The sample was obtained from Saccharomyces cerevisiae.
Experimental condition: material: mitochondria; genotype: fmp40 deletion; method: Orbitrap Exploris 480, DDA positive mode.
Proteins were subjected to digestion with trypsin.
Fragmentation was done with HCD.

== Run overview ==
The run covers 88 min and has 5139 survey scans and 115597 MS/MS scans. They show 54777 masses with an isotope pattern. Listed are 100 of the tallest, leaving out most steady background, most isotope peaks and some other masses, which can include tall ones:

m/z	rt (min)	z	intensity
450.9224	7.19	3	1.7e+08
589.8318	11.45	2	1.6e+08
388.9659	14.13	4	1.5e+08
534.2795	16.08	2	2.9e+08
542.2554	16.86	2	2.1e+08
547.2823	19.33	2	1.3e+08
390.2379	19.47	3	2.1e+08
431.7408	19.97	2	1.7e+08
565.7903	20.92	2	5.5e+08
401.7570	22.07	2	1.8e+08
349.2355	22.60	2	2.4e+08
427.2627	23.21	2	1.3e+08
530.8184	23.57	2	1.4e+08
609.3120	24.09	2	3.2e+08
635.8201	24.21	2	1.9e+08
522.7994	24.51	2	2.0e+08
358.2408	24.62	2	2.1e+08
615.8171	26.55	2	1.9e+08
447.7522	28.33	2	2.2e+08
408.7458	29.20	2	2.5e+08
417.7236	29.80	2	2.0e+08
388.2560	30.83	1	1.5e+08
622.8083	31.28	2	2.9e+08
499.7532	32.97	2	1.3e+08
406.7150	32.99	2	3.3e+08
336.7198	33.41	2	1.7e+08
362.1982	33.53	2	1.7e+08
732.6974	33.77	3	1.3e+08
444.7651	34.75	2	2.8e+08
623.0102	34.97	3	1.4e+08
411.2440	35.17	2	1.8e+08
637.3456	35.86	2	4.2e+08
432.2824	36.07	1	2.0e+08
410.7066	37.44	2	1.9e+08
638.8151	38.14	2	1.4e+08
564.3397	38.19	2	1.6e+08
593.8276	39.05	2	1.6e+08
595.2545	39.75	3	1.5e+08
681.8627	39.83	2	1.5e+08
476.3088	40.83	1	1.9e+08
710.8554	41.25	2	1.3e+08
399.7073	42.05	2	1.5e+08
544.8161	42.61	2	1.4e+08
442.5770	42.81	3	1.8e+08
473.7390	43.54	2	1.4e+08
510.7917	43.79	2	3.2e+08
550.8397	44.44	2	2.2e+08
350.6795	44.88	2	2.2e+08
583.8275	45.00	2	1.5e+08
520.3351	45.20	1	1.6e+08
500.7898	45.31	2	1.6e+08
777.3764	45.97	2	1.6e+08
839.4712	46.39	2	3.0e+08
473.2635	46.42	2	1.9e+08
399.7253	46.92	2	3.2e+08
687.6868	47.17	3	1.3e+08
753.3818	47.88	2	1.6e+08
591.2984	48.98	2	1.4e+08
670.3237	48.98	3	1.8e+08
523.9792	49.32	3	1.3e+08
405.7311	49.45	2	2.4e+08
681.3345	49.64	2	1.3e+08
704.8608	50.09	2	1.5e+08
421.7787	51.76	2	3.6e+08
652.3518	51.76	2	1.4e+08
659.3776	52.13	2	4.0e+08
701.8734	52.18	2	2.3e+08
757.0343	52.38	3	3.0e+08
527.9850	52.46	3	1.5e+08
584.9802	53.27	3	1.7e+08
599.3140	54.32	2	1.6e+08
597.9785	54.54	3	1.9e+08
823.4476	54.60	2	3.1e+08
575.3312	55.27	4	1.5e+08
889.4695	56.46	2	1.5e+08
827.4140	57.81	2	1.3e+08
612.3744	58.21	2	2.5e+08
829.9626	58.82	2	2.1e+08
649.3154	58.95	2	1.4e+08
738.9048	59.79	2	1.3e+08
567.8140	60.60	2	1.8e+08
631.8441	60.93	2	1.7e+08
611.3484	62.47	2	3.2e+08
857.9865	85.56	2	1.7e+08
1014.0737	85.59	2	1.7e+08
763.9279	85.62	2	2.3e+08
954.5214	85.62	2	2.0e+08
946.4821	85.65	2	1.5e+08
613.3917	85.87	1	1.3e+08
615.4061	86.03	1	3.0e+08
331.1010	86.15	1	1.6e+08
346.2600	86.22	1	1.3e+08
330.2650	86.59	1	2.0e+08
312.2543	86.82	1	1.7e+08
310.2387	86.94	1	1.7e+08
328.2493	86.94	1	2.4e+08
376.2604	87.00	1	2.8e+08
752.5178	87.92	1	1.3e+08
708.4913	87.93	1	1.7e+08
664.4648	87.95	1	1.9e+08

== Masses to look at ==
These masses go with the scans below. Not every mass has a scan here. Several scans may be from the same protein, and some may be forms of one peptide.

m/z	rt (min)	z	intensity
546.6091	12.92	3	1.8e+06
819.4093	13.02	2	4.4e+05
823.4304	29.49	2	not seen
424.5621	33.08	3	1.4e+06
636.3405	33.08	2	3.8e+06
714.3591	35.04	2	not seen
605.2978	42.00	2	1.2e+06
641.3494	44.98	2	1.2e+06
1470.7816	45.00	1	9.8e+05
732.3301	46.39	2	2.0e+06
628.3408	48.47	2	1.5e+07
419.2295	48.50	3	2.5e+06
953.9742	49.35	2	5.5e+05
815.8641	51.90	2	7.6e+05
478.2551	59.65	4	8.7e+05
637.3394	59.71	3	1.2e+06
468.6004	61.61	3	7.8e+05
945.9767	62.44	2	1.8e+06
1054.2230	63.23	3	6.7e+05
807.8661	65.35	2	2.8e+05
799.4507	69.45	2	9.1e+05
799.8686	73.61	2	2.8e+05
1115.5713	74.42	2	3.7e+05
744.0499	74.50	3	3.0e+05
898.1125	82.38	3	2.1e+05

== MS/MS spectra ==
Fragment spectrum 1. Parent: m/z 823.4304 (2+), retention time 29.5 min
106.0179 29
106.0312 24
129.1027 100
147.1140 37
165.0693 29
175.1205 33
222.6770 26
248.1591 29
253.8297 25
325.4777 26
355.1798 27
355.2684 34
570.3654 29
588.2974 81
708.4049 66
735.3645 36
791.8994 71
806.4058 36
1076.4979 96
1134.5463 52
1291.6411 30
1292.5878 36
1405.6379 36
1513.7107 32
Peptide: KLITNPDEFPDGATK
Confidence: 90%
From: Translation factor GUF1, mitochondrial (GUF1, P46943)
Identified fragments: y1-H2O+ at 129.1027, y1+ at 147.1140, y2+ at 248.1591, b3+ at 355.2684, b5+ at 570.3654, y6+ at 588.2974, y7+ at 735.3645, y10+ at 1076.4979

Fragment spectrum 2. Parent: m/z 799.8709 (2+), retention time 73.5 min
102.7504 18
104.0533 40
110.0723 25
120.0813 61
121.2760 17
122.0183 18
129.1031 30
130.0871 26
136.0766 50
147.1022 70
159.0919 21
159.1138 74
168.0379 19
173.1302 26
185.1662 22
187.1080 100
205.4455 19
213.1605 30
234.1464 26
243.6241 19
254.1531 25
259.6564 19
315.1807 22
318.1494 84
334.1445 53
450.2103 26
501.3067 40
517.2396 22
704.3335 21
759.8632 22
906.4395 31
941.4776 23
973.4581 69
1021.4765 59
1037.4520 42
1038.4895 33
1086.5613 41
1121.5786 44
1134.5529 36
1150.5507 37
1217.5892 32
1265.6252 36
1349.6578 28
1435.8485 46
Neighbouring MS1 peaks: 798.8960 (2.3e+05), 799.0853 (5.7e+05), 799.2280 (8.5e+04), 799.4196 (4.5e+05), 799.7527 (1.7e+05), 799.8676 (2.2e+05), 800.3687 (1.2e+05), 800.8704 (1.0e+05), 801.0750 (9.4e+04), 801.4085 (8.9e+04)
Peptide: SVMM(+15.99)IDDLLDSGMR
Confidence: 60%
Other possibilities: SVM(+15.99)MIDDLLDSGMR (confidence 30%)
Same sequence; the site is what is uncertain.
From: Altered inheritance of mitochondria protein 18, mitochondrial (AIM18, P38884)
Identified fragments, assuming the first: immonium M at 104.0533, a2+ at 159.1138, b2+ at 187.1080, b3+ at 318.1494, y4+ at 450.2103, y8+ at 906.4395, y9+ at 1021.4765, y10+ at 1134.5529, y11-CH4SO+ at 1217.5892

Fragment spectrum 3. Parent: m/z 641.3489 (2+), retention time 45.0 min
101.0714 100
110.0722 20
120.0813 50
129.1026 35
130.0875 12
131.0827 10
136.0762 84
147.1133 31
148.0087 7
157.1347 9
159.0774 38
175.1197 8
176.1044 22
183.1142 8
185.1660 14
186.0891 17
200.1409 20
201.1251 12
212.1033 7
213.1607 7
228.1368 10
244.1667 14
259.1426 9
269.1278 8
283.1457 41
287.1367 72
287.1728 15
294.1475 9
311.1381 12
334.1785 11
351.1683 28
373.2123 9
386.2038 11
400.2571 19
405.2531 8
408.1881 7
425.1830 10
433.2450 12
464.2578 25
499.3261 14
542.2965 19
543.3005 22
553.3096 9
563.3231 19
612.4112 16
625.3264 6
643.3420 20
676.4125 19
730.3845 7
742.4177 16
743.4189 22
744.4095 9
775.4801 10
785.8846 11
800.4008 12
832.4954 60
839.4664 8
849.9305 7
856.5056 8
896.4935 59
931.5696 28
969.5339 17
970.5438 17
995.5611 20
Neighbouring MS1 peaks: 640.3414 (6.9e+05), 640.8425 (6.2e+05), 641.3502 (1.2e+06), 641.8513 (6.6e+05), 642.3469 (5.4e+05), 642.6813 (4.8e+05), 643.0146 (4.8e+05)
Peptide: TGQVGYLVLGM(+15.99)K
Confidence: 99%
From: Translation factor GUF1, mitochondrial (GUF1, P46943)
Identified fragments: immonium Q at 101.0714, y1-H2O+ at 129.1026, y1-NH3+ at 130.0875, a2+ at 131.0827, immonium Y at 136.0762, y1+ at 147.1133, b2+ at 159.0774, a3+ at 259.1426, b3-H2O+ at 269.1278, b3+ at 287.1367, y3-CH4SO+ at 287.1728, y2+ at 294.1475, int. GYL at 334.1785, y3+ at 351.1683, b4+ at 386.2038, y4-CH4SO+ at 400.2571, int. VGYL at 433.2450, y4+ at 464.2578, y5-CH4SO+ at 499.3261, y5+ at 563.3231, y6-CH4SO+ at 612.4112, y6+ at 676.4125, y8-CH4SO+ at 832.4954, y7+ at 839.4664, y8+ at 896.4935, y9-CH4SO+ at 931.5696, b10-H2O+ at 970.5438, y9+ at 995.5611
Looks chimeric with: YFNLVTPNSPK, 2+, precursor 640.34. Ions: y2+ at 244.1667, b2+ at 311.1381, b3+ at 425.1830, y5+ at 542.2965, y6+ at 643.3420, y9+ at 969.5339

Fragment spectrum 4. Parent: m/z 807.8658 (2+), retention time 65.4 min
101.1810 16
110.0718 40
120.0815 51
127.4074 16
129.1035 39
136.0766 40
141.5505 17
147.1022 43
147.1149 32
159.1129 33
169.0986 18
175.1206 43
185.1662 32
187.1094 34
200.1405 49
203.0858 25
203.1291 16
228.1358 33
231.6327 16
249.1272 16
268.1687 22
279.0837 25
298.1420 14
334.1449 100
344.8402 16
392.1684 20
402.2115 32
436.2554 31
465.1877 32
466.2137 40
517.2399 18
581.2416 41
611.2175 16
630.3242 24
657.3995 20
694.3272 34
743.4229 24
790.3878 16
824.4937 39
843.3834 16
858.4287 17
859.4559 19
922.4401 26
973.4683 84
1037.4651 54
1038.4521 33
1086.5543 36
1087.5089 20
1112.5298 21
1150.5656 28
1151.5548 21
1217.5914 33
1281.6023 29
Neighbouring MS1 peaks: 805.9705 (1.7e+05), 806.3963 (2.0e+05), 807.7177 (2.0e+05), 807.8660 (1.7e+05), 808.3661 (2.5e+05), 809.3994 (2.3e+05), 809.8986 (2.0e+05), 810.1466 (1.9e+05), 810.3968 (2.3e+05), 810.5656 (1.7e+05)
Peptide: SVM(+15.99)MIDDLLDSGM(+15.99)R
Confidence: 98%
From: Altered inheritance of mitochondria protein 18, mitochondrial (AIM18, P38884)
Identified fragments: a2+ at 159.1129, b2-H2O+ at 169.0986, y1+ at 175.1206, b2+ at 187.1094, b3+ at 334.1449, int. M(+15.99)MI at 392.1684, y4-CH4SO+ at 402.2115, b4+ at 465.1877, y4+ at 466.2137, y5-CH4SO+ at 517.2399, y5+ at 581.2416, y6-CH4SO+ at 630.3242, y6+ at 694.3272, y7-NH3+ at 790.3878, y8+ at 922.4401, y9-CH4SO+ at 973.4683, y9+ at 1037.4651, y10-CH4SO+ at 1086.5543, y11-CH4SO+ at 1217.5914, y11+ at 1281.6023

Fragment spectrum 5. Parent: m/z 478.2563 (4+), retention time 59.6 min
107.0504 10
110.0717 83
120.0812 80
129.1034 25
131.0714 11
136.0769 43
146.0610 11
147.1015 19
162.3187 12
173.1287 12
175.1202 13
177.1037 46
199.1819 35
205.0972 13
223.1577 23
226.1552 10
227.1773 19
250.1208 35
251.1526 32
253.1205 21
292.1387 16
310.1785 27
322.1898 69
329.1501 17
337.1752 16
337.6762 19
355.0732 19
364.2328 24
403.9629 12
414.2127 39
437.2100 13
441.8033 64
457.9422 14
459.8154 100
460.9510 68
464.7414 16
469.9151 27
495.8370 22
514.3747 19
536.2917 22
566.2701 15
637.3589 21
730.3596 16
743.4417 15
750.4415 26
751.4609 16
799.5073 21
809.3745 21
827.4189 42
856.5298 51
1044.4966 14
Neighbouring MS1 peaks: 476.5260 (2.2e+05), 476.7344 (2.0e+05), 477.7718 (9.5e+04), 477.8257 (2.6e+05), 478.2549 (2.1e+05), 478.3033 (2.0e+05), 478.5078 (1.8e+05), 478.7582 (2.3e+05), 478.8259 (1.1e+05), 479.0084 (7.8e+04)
Peptide: NYLLHLIDTPGHVDFR
Confidence: 99%
From: Translation factor GUF1, mitochondrial (GUF1, P46943)
Identified fragments: immonium H at 110.0717, immonium F at 120.0812, immonium Y at 136.0769, y1+ at 175.1202, a2+ at 250.1208, y2+ at 322.1898, y5++ at 337.1752, int. LLH at 364.2328, y7++ at 414.2127, y3+ at 437.2100, y8++ at 464.7414, y4+ at 536.2917, y6+ at 730.3596, y7+ at 827.4189

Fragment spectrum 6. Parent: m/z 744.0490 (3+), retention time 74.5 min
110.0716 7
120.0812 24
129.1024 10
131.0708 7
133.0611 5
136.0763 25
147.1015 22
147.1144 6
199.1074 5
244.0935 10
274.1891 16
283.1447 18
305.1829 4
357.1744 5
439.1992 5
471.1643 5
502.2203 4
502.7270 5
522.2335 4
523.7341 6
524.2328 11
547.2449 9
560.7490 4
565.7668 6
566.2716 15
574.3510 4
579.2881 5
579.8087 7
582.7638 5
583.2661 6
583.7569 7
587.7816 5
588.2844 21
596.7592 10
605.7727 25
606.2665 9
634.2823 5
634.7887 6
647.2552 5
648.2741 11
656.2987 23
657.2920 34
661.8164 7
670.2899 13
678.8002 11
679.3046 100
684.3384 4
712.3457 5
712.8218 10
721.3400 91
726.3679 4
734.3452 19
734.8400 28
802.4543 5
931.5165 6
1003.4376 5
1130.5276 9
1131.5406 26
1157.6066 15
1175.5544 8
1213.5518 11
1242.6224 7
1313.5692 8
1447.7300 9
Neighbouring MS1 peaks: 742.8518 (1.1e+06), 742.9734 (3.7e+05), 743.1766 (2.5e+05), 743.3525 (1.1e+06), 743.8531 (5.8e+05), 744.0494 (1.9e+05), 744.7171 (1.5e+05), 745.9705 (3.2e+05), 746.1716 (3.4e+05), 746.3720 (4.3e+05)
Peptide: DQIVNNFELPEEDIIGVSAK
Confidence: 90%
From: Translation factor GUF1, mitochondrial (GUF1, P46943)
Identified fragments: immonium F at 120.0812, y1-H2O+ at 129.1024, y1+ at 147.1144, b2+ at 244.0935, y3+ at 305.1829, b3+ at 357.1744, y6+ at 574.3510, b6+ at 684.3384, y8+ at 802.4543, y9+ at 931.5165, y11+ at 1157.6066

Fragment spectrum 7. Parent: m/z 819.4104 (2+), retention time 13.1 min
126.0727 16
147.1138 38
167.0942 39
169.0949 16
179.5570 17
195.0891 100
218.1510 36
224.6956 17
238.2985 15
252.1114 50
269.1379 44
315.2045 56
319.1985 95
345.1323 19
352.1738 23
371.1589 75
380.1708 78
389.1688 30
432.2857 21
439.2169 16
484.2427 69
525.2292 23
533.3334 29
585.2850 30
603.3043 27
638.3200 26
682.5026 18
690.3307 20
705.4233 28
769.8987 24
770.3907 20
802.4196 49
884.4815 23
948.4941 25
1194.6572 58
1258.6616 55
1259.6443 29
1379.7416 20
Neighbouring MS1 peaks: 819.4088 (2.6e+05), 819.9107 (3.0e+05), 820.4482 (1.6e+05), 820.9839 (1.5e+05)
Peptide: GHGQPNVGTM(+15.99)LGSAPAK
Confidence: 90%
From: Large ribosomal subunit protein uL11m (MRPL19, P53875)
Identified fragments: y1+ at 147.1138, a2+ at 167.0942, b2+ at 195.0891, y2+ at 218.1510, b3+ at 252.1114, y3+ at 315.2045, a4+ at 352.1738, b4+ at 380.1708, b7+ at 690.3307, y10+ at 948.4941, y13-CH4SO+ at 1194.6572, y13+ at 1258.6616, y15-CH4SO+ at 1379.7416

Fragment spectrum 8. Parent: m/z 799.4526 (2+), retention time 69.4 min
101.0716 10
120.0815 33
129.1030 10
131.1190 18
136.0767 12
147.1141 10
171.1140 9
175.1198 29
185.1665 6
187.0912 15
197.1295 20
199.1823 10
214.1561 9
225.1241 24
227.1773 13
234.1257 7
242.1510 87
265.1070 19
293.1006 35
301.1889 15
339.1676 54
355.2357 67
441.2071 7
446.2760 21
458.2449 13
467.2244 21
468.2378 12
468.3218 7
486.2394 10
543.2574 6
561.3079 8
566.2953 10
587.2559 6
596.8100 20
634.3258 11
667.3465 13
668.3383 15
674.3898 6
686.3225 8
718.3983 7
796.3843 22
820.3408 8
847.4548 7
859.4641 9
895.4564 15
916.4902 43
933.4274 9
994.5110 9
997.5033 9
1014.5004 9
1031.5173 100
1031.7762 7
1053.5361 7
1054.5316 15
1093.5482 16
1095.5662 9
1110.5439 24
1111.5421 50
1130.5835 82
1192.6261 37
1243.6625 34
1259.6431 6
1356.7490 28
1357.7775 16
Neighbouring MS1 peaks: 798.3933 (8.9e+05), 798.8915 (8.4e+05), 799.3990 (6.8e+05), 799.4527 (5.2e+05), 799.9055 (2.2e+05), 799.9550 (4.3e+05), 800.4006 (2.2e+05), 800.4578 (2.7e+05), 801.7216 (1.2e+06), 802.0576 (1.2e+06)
Peptide: LQLLVN(+0.98)GNAIDALSR
Confidence: 99%
From: Translation factor GUF1, mitochondrial (GUF1, P46943)
Identified fragments: immonium Q at 101.0716, y1+ at 175.1198, int. LL-CO at 199.1823, a2+ at 214.1561, b2-NH3+ at 225.1241, int. LL at 227.1773, b2+ at 242.1510, b3+ at 355.2357, y4+ at 446.2760, b4+ at 468.3218, y5+ at 561.3079, y6+ at 674.3898, y8+ at 859.4641, y9+ at 916.4902, y10-NH3+ at 1014.5004, y10+ at 1031.5173, y11+ at 1130.5835, y12+ at 1243.6625, y13+ at 1356.7490

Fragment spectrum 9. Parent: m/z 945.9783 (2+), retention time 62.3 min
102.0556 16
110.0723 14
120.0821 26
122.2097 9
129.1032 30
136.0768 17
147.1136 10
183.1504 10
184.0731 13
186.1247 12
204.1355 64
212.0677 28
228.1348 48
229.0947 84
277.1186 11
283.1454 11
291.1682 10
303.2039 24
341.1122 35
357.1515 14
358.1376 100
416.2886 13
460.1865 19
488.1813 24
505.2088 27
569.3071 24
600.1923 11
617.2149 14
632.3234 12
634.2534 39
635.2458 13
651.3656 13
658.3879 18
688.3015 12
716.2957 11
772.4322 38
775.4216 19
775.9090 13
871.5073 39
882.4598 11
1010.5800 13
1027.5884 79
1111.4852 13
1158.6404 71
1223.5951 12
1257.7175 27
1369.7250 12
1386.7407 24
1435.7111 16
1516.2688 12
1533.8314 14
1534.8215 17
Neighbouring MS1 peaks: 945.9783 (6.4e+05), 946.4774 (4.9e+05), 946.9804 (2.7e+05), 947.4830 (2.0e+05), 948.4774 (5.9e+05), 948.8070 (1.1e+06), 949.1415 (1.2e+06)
Peptide: NNEFEVMGVVNNQLVGK
Confidence: 99%
From: Altered inheritance of mitochondria protein 18, mitochondrial (AIM18, P38884)
Identified fragments: immonium E at 102.0556, immonium F at 120.0821, y1-H2O+ at 129.1032, y1+ at 147.1136, y2-H2O+ at 186.1247, y2+ at 204.1355, b2-NH3+ at 212.0677, b2+ at 229.0947, int. EF at 277.1186, y3+ at 303.2039, b3-NH3+ at 341.1122, int. NNQ at 357.1515, b3+ at 358.1376, y4+ at 416.2886, b4-NH3+ at 488.1813, b4+ at 505.2088, b5-NH3+ at 617.2149, b5+ at 634.2534, y6+ at 658.3879, b6-NH3+ at 716.2957, y7+ at 772.4322, y8+ at 871.5073, y10-NH3+ at 1010.5800, y10+ at 1027.5884, y11+ at 1158.6404, y12+ at 1257.7175, y13-NH3+ at 1369.7250, y13+ at 1386.7407, y14+ at 1533.8314, y14+ M+1 at 1534.8215

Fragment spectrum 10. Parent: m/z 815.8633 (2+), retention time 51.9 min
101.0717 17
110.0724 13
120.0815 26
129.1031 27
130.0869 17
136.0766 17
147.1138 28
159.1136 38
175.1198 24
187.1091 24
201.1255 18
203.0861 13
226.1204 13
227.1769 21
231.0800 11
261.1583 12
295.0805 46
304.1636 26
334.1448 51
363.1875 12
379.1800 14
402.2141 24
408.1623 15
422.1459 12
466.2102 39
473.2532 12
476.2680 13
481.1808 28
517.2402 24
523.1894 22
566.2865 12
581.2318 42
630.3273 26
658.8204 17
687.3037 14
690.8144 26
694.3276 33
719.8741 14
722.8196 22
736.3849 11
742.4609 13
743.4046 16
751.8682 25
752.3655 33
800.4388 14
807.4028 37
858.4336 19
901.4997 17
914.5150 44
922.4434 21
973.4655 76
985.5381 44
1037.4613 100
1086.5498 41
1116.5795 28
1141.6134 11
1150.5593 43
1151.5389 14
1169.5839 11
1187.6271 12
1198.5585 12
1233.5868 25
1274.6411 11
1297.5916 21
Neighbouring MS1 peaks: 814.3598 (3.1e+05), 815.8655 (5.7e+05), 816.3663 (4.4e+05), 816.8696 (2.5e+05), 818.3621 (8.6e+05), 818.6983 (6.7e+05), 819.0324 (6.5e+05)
Compared with scan 4, the neutral mass is about 15.99 Da heavier. Recurring here: scan 4's b2+, y1+, y4+, y5+, y6+, y8+ and y9+. Moved by the same mass: scan 4's b4+ to 481.1808.
Peptide: SVMM(+31.99)IDDLLDSGM(+15.99)R
Confidence: 80%
Other possibilities: SVM(+31.99)MIDDLLDSGM(+15.99)R (confidence 5%)
Same sequence; the site is what is uncertain.
From: Altered inheritance of mitochondria protein 18, mitochondrial (AIM18, P38884)
Identified fragments, assuming the first: a2+ at 159.1136, y1+ at 175.1198, b2+ at 187.1091, y3+ at 379.1800, y4-CH4SO+ at 402.2141, int. MM(+31.99)I at 408.1623, y4+ at 466.2102, b4+ at 481.1808, y5-CH4SO+ at 517.2402, int. MM(+31.99)ID at 523.1894, y5+ at 581.2318, y6-CH4SO+ at 630.3273, y12-CH4SO++ at 690.8144, y6+ at 694.3276, y12++ at 722.8196, y7-CH4SO+ at 743.4046, y7+ at 807.4028, y8-CH4SO+ at 858.4336, y8+ at 922.4434, y9-CH4SO+ at 973.4655, y9+ at 1037.4613, y10-CH4SO+ at 1086.5498, y10+ at 1150.5593

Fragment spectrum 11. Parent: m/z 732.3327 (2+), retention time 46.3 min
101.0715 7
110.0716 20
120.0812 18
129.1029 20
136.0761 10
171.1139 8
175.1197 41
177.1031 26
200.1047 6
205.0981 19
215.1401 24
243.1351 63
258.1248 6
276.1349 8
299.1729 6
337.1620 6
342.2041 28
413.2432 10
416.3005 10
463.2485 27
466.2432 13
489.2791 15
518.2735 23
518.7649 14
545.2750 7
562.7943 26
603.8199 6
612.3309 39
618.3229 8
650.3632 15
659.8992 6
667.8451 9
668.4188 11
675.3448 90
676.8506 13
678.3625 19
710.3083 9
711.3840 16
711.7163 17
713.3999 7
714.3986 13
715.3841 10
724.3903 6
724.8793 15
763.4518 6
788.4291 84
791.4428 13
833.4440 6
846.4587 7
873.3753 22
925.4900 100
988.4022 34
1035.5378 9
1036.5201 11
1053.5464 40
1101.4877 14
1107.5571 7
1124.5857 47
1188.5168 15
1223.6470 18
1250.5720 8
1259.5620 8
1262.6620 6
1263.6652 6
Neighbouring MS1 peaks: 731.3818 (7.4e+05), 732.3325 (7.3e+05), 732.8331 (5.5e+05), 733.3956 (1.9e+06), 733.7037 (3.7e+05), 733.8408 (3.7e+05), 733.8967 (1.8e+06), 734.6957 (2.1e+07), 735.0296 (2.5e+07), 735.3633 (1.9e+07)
Peptide: GFASLDYEDAGYR
Confidence: 99%
From: Translation factor GUF1, mitochondrial (GUF1, P46943)
Identified fragments: immonium F at 120.0812, immonium Y at 136.0761, y1+ at 175.1197, a2+ at 177.1031, b2+ at 205.0981, b3-H2O+ at 258.1248, b3+ at 276.1349, y4+ at 466.2432, y6+ at 710.3083, y7+ at 873.3753, y8+ at 988.4022, y9+ at 1101.4877, y10+ at 1188.5168, y11+ at 1259.5620

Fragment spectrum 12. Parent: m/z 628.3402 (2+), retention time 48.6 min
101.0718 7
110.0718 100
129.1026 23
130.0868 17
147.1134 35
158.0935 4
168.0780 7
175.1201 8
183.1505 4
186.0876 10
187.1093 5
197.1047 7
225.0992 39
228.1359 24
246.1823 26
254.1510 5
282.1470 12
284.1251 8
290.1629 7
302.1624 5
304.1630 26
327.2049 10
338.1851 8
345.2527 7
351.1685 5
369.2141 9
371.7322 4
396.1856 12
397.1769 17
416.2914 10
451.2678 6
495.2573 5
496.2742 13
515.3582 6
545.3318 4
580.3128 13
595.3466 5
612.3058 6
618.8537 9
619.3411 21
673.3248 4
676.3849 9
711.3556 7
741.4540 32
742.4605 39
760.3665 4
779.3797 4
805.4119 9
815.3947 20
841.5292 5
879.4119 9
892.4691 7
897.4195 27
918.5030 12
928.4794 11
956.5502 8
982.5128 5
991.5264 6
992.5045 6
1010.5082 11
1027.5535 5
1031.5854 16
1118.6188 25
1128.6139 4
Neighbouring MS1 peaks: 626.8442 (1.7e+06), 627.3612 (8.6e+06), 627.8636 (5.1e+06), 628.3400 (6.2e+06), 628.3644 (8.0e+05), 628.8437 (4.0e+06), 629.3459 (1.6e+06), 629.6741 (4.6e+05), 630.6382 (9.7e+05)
Peptide: HSLLEMEGIVK
Confidence: 99%
From: Large ribosomal subunit protein uL11m (MRPL19, P53875)
Identified fragments: immonium H at 110.0718, y1-H2O+ at 129.1026, y1-NH3+ at 130.0868, y1+ at 147.1134, a2+ at 197.1047, b2+ at 225.0992, y2+ at 246.1823, b3+ at 338.1851, y4+ at 416.2914, b4+ at 451.2678, y5+ at 545.3318, b5+ at 580.3128, precursor-H2O++ at 619.3411, b6+ at 711.3556, y7+ at 805.4119, b8-H2O+ at 879.4119, b8+ at 897.4195, y8+ at 918.5030, a9+ at 982.5128, b9+ at 1010.5082, y9+ at 1031.5854, y10+ at 1118.6188

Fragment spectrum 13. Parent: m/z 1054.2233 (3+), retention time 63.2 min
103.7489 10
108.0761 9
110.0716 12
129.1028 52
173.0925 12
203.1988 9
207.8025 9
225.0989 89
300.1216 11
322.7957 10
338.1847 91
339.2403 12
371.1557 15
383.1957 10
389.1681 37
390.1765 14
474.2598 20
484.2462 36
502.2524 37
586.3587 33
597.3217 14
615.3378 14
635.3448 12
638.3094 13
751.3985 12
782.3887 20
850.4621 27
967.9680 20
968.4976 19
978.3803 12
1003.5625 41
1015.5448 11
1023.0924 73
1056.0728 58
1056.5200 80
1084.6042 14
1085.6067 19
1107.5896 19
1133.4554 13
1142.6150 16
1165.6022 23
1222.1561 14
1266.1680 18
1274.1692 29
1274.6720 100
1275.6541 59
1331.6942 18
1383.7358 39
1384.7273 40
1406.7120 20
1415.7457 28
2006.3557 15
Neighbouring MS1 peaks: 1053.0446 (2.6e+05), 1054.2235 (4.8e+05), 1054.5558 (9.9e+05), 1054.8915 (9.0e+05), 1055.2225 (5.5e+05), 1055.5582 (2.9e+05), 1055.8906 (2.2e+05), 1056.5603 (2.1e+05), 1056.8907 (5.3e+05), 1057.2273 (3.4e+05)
Peptide: not identified

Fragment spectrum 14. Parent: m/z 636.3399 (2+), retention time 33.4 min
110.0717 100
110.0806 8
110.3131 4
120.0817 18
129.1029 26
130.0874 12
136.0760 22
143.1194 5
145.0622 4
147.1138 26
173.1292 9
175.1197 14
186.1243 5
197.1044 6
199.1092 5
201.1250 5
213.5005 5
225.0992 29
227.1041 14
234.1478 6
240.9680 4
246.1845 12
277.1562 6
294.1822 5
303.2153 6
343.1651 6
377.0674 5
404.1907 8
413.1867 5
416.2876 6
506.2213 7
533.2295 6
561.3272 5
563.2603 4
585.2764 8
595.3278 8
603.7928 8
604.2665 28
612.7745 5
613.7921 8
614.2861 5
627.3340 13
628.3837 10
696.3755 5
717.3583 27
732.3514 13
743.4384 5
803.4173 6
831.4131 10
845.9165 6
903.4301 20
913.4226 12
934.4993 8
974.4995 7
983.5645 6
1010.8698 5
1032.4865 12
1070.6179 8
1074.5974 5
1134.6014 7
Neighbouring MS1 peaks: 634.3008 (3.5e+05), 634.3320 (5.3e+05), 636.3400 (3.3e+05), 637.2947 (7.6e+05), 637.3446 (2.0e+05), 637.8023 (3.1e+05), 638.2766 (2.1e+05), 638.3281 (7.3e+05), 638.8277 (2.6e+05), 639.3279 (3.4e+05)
Compared with scan 12, this peptide measures about 16.00 Da heavier. Recurring here: that scan's b2+, y1+, y2+ and y4+. Shifted by that mass: that scan's b8+ to 913.4226, y8+ to 934.4993, y10+ to 1134.6014.
Peptide: HSLLEM(+15.99)EGIVK
Confidence: 99%
From: Large ribosomal subunit protein uL11m (MRPL19, P53875)
Identified fragments: immonium H at 110.0717, y1-H2O+ at 129.1029, y1-NH3+ at 130.0874, y1+ at 147.1138, a2+ at 197.1044, b2+ at 225.0992, y2+ at 246.1845, y4+ at 416.2876, precursor-H2O++ at 627.3340, y7-H2O+ at 803.4173, b8+ at 913.4226, y8+ at 934.4993, y10-CH4SO+ at 1070.6179, y10+ at 1134.6014
Looks chimeric with: RANNEFVVTNMPLDKR, 3+, precursor 635.33. Ions: y1+ at 175.1197, y2+ at 303.2153, b5+ at 585.2764, y5+ at 628.3837, b6+ at 732.3514, b7+ at 831.4131

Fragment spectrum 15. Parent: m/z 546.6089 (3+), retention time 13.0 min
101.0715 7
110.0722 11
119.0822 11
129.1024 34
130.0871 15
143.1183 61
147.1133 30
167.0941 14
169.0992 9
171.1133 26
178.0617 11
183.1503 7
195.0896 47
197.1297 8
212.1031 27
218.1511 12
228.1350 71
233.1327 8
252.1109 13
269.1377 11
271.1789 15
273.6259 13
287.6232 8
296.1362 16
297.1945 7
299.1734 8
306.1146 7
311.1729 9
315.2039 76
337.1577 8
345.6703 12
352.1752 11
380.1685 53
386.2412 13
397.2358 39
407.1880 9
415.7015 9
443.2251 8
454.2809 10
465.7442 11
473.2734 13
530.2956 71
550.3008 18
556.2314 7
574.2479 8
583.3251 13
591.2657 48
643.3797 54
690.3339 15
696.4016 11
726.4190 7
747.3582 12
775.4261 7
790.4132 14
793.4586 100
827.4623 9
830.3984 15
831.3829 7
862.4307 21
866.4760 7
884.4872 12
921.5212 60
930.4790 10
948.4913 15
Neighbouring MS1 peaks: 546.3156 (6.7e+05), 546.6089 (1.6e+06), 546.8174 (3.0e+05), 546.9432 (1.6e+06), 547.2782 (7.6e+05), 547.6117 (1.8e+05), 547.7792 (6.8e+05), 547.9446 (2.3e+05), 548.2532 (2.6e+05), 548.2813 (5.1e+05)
The same neutral mass as scan 7, at another charge and at about the same time. Shared peaks include scan 7's b2+, b3+, b4+, b7+, y1+, y2+, y3+ and y10+.
Peptide: GHGQPNVGTM(+15.99)LGSAPAK
Confidence: 99%
From: Large ribosomal subunit protein uL11m (MRPL19, P53875)
Identified fragments: immonium Q at 101.0715, immonium H at 110.0722, y1-H2O+ at 129.1024, y1-NH3+ at 130.0871, int. LG-CO at 143.1183, y1+ at 147.1133, a2+ at 167.0941, int. AP at 169.0992, int. LG at 171.1133, b2+ at 195.0896, int. PN at 212.1031, y2+ at 218.1511, y5-H2O++ at 228.1350, b3+ at 252.1109, b6-NH3++ at 287.6232, b6++ at 296.1362, y3-H2O+ at 297.1945, int. GTM(+15.99) at 306.1146, int. PNV at 311.1729, y3+ at 315.2039, b7-NH3++ at 337.1577, b7++ at 345.6703, a4+ at 352.1752, b4+ at 380.1685, y4+ at 386.2412, b9-H2O++ at 415.7015, y10-H2O++ at 465.7442, y5+ at 473.2734, y6+ at 530.2956, b6+ at 591.2657, y7+ at 643.3797, b7+ at 690.3339, y8-CH4SO+ at 726.4190, b8+ at 747.3582, y8+ at 790.4132, y9-CH4SO+ at 827.4623, b9-H2O+ at 830.3984, b9-NH3+ at 831.3829, y10-CH4SO+ at 884.4872, y10-H2O+ at 930.4790, y10+ at 948.4913

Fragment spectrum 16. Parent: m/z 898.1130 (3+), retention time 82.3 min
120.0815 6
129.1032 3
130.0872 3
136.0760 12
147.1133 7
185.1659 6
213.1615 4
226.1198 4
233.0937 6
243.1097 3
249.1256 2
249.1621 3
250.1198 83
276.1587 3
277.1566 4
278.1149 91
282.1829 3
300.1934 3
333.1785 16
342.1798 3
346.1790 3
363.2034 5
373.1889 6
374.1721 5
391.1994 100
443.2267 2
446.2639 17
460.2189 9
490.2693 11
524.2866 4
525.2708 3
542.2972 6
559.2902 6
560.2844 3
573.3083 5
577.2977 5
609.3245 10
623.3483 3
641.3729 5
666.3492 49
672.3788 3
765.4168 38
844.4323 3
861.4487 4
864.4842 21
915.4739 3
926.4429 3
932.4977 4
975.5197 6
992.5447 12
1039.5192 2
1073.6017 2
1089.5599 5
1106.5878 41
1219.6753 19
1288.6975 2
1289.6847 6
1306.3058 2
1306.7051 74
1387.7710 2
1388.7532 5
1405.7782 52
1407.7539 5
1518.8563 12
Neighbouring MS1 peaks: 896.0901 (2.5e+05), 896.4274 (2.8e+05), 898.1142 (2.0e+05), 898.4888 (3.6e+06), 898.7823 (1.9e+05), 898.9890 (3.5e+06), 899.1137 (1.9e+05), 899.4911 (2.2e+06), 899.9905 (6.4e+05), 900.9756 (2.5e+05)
Peptide: no reliable match
A peptide near this m/z would explain some peaks: NYIVSLNQVVGYLGEK, 2+, precursor 898.49. Ions: y1+ at 147.1133, b2+ at 278.1149, y3+ at 333.1785, b3+ at 391.1994, y4+ at 446.2639, b4+ at 490.2693, b5+ at 577.2977, y5+ at 609.3245, y6+ at 666.3492, y7+ at 765.4168, y8+ at 864.4842, y9+ at 992.5447, y10+ at 1106.5878, y11+ at 1219.6753, y12+ at 1306.7051, y14+ at 1518.8563

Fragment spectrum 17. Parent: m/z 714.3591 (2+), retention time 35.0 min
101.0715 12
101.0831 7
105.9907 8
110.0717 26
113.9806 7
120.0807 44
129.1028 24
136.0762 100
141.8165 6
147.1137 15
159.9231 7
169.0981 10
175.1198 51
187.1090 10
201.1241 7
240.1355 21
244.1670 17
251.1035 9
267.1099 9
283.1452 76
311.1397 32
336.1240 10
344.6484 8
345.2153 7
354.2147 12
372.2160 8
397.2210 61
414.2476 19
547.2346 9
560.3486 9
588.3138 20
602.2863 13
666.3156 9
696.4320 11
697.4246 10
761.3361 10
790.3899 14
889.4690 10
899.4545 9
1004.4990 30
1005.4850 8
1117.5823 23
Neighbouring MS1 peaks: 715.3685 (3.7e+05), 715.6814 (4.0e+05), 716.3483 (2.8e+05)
Peptide: YFLDVDDSKTPK
Confidence: 99%
From: Altered inheritance of mitochondria protein 18, mitochondrial (AIM18, P38884)
Identified fragments: immonium F at 120.0807, y1-H2O+ at 129.1028, immonium Y at 136.0762, y1+ at 147.1137, y2+ at 244.1670, a2+ at 283.1452, b2+ at 311.1397, y3+ at 345.2153, y5+ at 560.3486, y7+ at 790.3899, y8+ at 889.4690, y9+ at 1004.4990, y10+ at 1117.5823

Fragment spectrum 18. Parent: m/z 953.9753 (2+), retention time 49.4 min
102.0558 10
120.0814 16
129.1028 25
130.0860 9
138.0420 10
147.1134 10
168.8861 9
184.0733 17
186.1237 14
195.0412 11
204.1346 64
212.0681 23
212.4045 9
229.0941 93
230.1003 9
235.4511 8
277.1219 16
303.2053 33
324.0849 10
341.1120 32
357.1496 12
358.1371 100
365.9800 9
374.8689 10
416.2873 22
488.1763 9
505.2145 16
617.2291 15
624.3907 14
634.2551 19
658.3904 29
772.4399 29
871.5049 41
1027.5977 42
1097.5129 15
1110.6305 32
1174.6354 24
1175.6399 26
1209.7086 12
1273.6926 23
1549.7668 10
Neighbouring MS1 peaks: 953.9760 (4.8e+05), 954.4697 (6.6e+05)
Relative to scan 9, this peptide measures about 15.99 Da heavier. Shared peaks include scan 9's y1+, y2+, y3+, y4+, y6+, y7+, y8+ and y10+. Shifted by that mass: scan 9's y11+ to 1174.6354, y12+ to 1273.6926.
Peptide: NNEFEVM(+15.99)GVVNNQLVGK
Confidence: 99%
From: Altered inheritance of mitochondria protein 18, mitochondrial (AIM18, P38884)
Identified fragments: immonium E at 102.0558, immonium F at 120.0814, y1-H2O+ at 129.1028, y1-NH3+ at 130.0860, y1+ at 147.1134, y2-H2O+ at 186.1237, y2+ at 204.1346, b2-NH3+ at 212.0681, b2+ at 229.0941, b2+ M+1 at 230.1003, int. EF at 277.1219, y3+ at 303.2053, b3-NH3+ at 341.1120, b3+ at 358.1371, y4+ at 416.2873, b4-NH3+ at 488.1763, b5-NH3+ at 617.2291, b5+ at 634.2551, y6+ at 658.3904, y7+ at 772.4399, y8+ at 871.5049, y10+ at 1027.5977, y11-CH4SO+ at 1110.6305, y11+ at 1174.6354, y11+ M+1 at 1175.6399, y12+ at 1273.6926

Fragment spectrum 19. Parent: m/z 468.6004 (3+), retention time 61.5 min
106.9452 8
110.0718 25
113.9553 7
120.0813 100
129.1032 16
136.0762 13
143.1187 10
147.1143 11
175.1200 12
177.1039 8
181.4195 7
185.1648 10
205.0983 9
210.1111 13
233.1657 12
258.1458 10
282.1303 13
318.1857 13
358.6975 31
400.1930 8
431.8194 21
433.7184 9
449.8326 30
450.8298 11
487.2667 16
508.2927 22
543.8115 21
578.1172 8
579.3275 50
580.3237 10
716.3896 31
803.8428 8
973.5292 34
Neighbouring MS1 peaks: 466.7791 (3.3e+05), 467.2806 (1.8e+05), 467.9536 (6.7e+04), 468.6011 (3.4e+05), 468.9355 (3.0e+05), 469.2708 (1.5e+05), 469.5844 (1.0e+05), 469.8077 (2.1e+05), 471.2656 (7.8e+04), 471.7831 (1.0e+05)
Peptide: LGFLGSLHASVFR
Confidence: 99%
From: Translation factor GUF1, mitochondrial (GUF1, P46943)
Identified fragments: immonium H at 110.0718, immonium F at 120.0813, a2+ at 143.1187, y1+ at 175.1200, int. GF-CO at 177.1039, int. GF at 205.0983, int. LGS at 258.1458, b3+ at 318.1857, y6++ at 358.6975, y9++ at 487.2667, y4+ at 508.2927, y10++ at 543.8115, y5+ at 579.3275, y6+ at 716.3896, y9+ at 973.5292

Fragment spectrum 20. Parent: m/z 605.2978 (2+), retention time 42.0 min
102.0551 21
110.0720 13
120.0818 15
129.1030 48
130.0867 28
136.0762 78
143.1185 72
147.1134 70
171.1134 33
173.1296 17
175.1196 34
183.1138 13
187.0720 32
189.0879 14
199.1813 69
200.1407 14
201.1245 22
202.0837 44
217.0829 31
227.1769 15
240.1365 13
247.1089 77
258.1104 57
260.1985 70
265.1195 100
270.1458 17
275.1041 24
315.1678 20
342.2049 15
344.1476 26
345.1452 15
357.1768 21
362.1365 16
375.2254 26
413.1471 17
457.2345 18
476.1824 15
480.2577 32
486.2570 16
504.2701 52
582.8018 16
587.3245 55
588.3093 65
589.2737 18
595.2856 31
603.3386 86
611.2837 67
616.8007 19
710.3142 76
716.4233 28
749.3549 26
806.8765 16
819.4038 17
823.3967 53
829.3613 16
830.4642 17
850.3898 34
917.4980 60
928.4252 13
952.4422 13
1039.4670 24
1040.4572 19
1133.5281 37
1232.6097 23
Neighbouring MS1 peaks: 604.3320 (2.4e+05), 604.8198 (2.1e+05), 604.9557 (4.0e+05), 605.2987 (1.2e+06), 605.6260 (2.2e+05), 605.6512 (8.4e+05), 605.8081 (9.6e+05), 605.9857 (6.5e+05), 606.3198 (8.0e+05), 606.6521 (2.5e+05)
Peptide: GLSELN(+0.98)DAFSR
Confidence: 90%
From: Altered inheritance of mitochondria protein 18, mitochondrial (AIM18, P38884)
Identified fragments: immonium E at 102.0551, immonium F at 120.0818, a2+ at 143.1185, b2+ at 171.1134, y1+ at 175.1196, b3-H2O+ at 240.1365, y4+ at 480.2577, y5+ at 595.2856, y6+ at 710.3142, y7+ at 823.3967, y8+ at 952.4422, y9+ at 1039.4670

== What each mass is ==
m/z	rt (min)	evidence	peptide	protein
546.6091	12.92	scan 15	GHGQPNVGTM(+15.99)LGSAPAK	MRPL19
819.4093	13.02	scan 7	GHGQPNVGTM(+15.99)LGSAPAK	MRPL19
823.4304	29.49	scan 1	KLITNPDEFPDGATK	GUF1
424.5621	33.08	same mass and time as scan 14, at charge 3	HSLLEM(+15.99)EGIVK	MRPL19
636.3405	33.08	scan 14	HSLLEM(+15.99)EGIVK	MRPL19
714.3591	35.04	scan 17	YFLDVDDSKTPK	AIM18
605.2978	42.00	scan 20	GLSELN(+0.98)DAFSR	AIM18
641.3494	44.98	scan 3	TGQVGYLVLGM(+15.99)K	GUF1
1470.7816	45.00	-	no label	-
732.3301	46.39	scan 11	GFASLDYEDAGYR	GUF1
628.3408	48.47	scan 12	HSLLEMEGIVK	MRPL19
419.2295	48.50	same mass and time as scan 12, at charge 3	HSLLEMEGIVK	MRPL19
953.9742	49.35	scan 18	NNEFEVM(+15.99)GVVNNQLVGK	AIM18
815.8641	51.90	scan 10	SVMM(+31.99)IDDLLDSGM(+15.99)R (site uncertain)	AIM18
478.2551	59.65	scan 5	NYLLHLIDTPGHVDFR	GUF1
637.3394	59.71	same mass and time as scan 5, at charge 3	NYLLHLIDTPGHVDFR	GUF1
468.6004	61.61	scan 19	LGFLGSLHASVFR	GUF1
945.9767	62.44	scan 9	NNEFEVMGVVNNQLVGK	AIM18
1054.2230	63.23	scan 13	no label	-
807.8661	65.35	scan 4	SVM(+15.99)MIDDLLDSGM(+15.99)R	AIM18
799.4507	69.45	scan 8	LQLLVN(+0.98)GNAIDALSR	GUF1
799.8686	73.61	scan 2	SVMM(+15.99)IDDLLDSGMR (site uncertain)	AIM18
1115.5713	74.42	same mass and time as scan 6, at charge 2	DQIVNNFELPEEDIIGVSAK	GUF1
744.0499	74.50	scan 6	DQIVNNFELPEEDIIGVSAK	GUF1
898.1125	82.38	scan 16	no label	-

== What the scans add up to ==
- Scans 1, 3, 5, 6, 8, 11 and 19: 7 peptides of Translation factor GUF1, mitochondrial (GUF1, P46943). These scans cover residues 113-128, 188-207, 296-307, 385-397, 427-441, 515-527 and 534-548 of its 645 residues.
- Scans 2, 4, 9, 10, 17, 18 and 20: 4 peptides of Altered inheritance of mitochondria protein 18, mitochondrial (AIM18, P38884). These scans cover residues 159-170, 184-197, 237-247 and 276-292 of its 321 residues.
- Scans 7, 12, 14 and 15: 2 peptides of Large ribosomal subunit protein uL11m (MRPL19, P53875). These scans cover residues 90-106 and 133-143 of its 158 residues.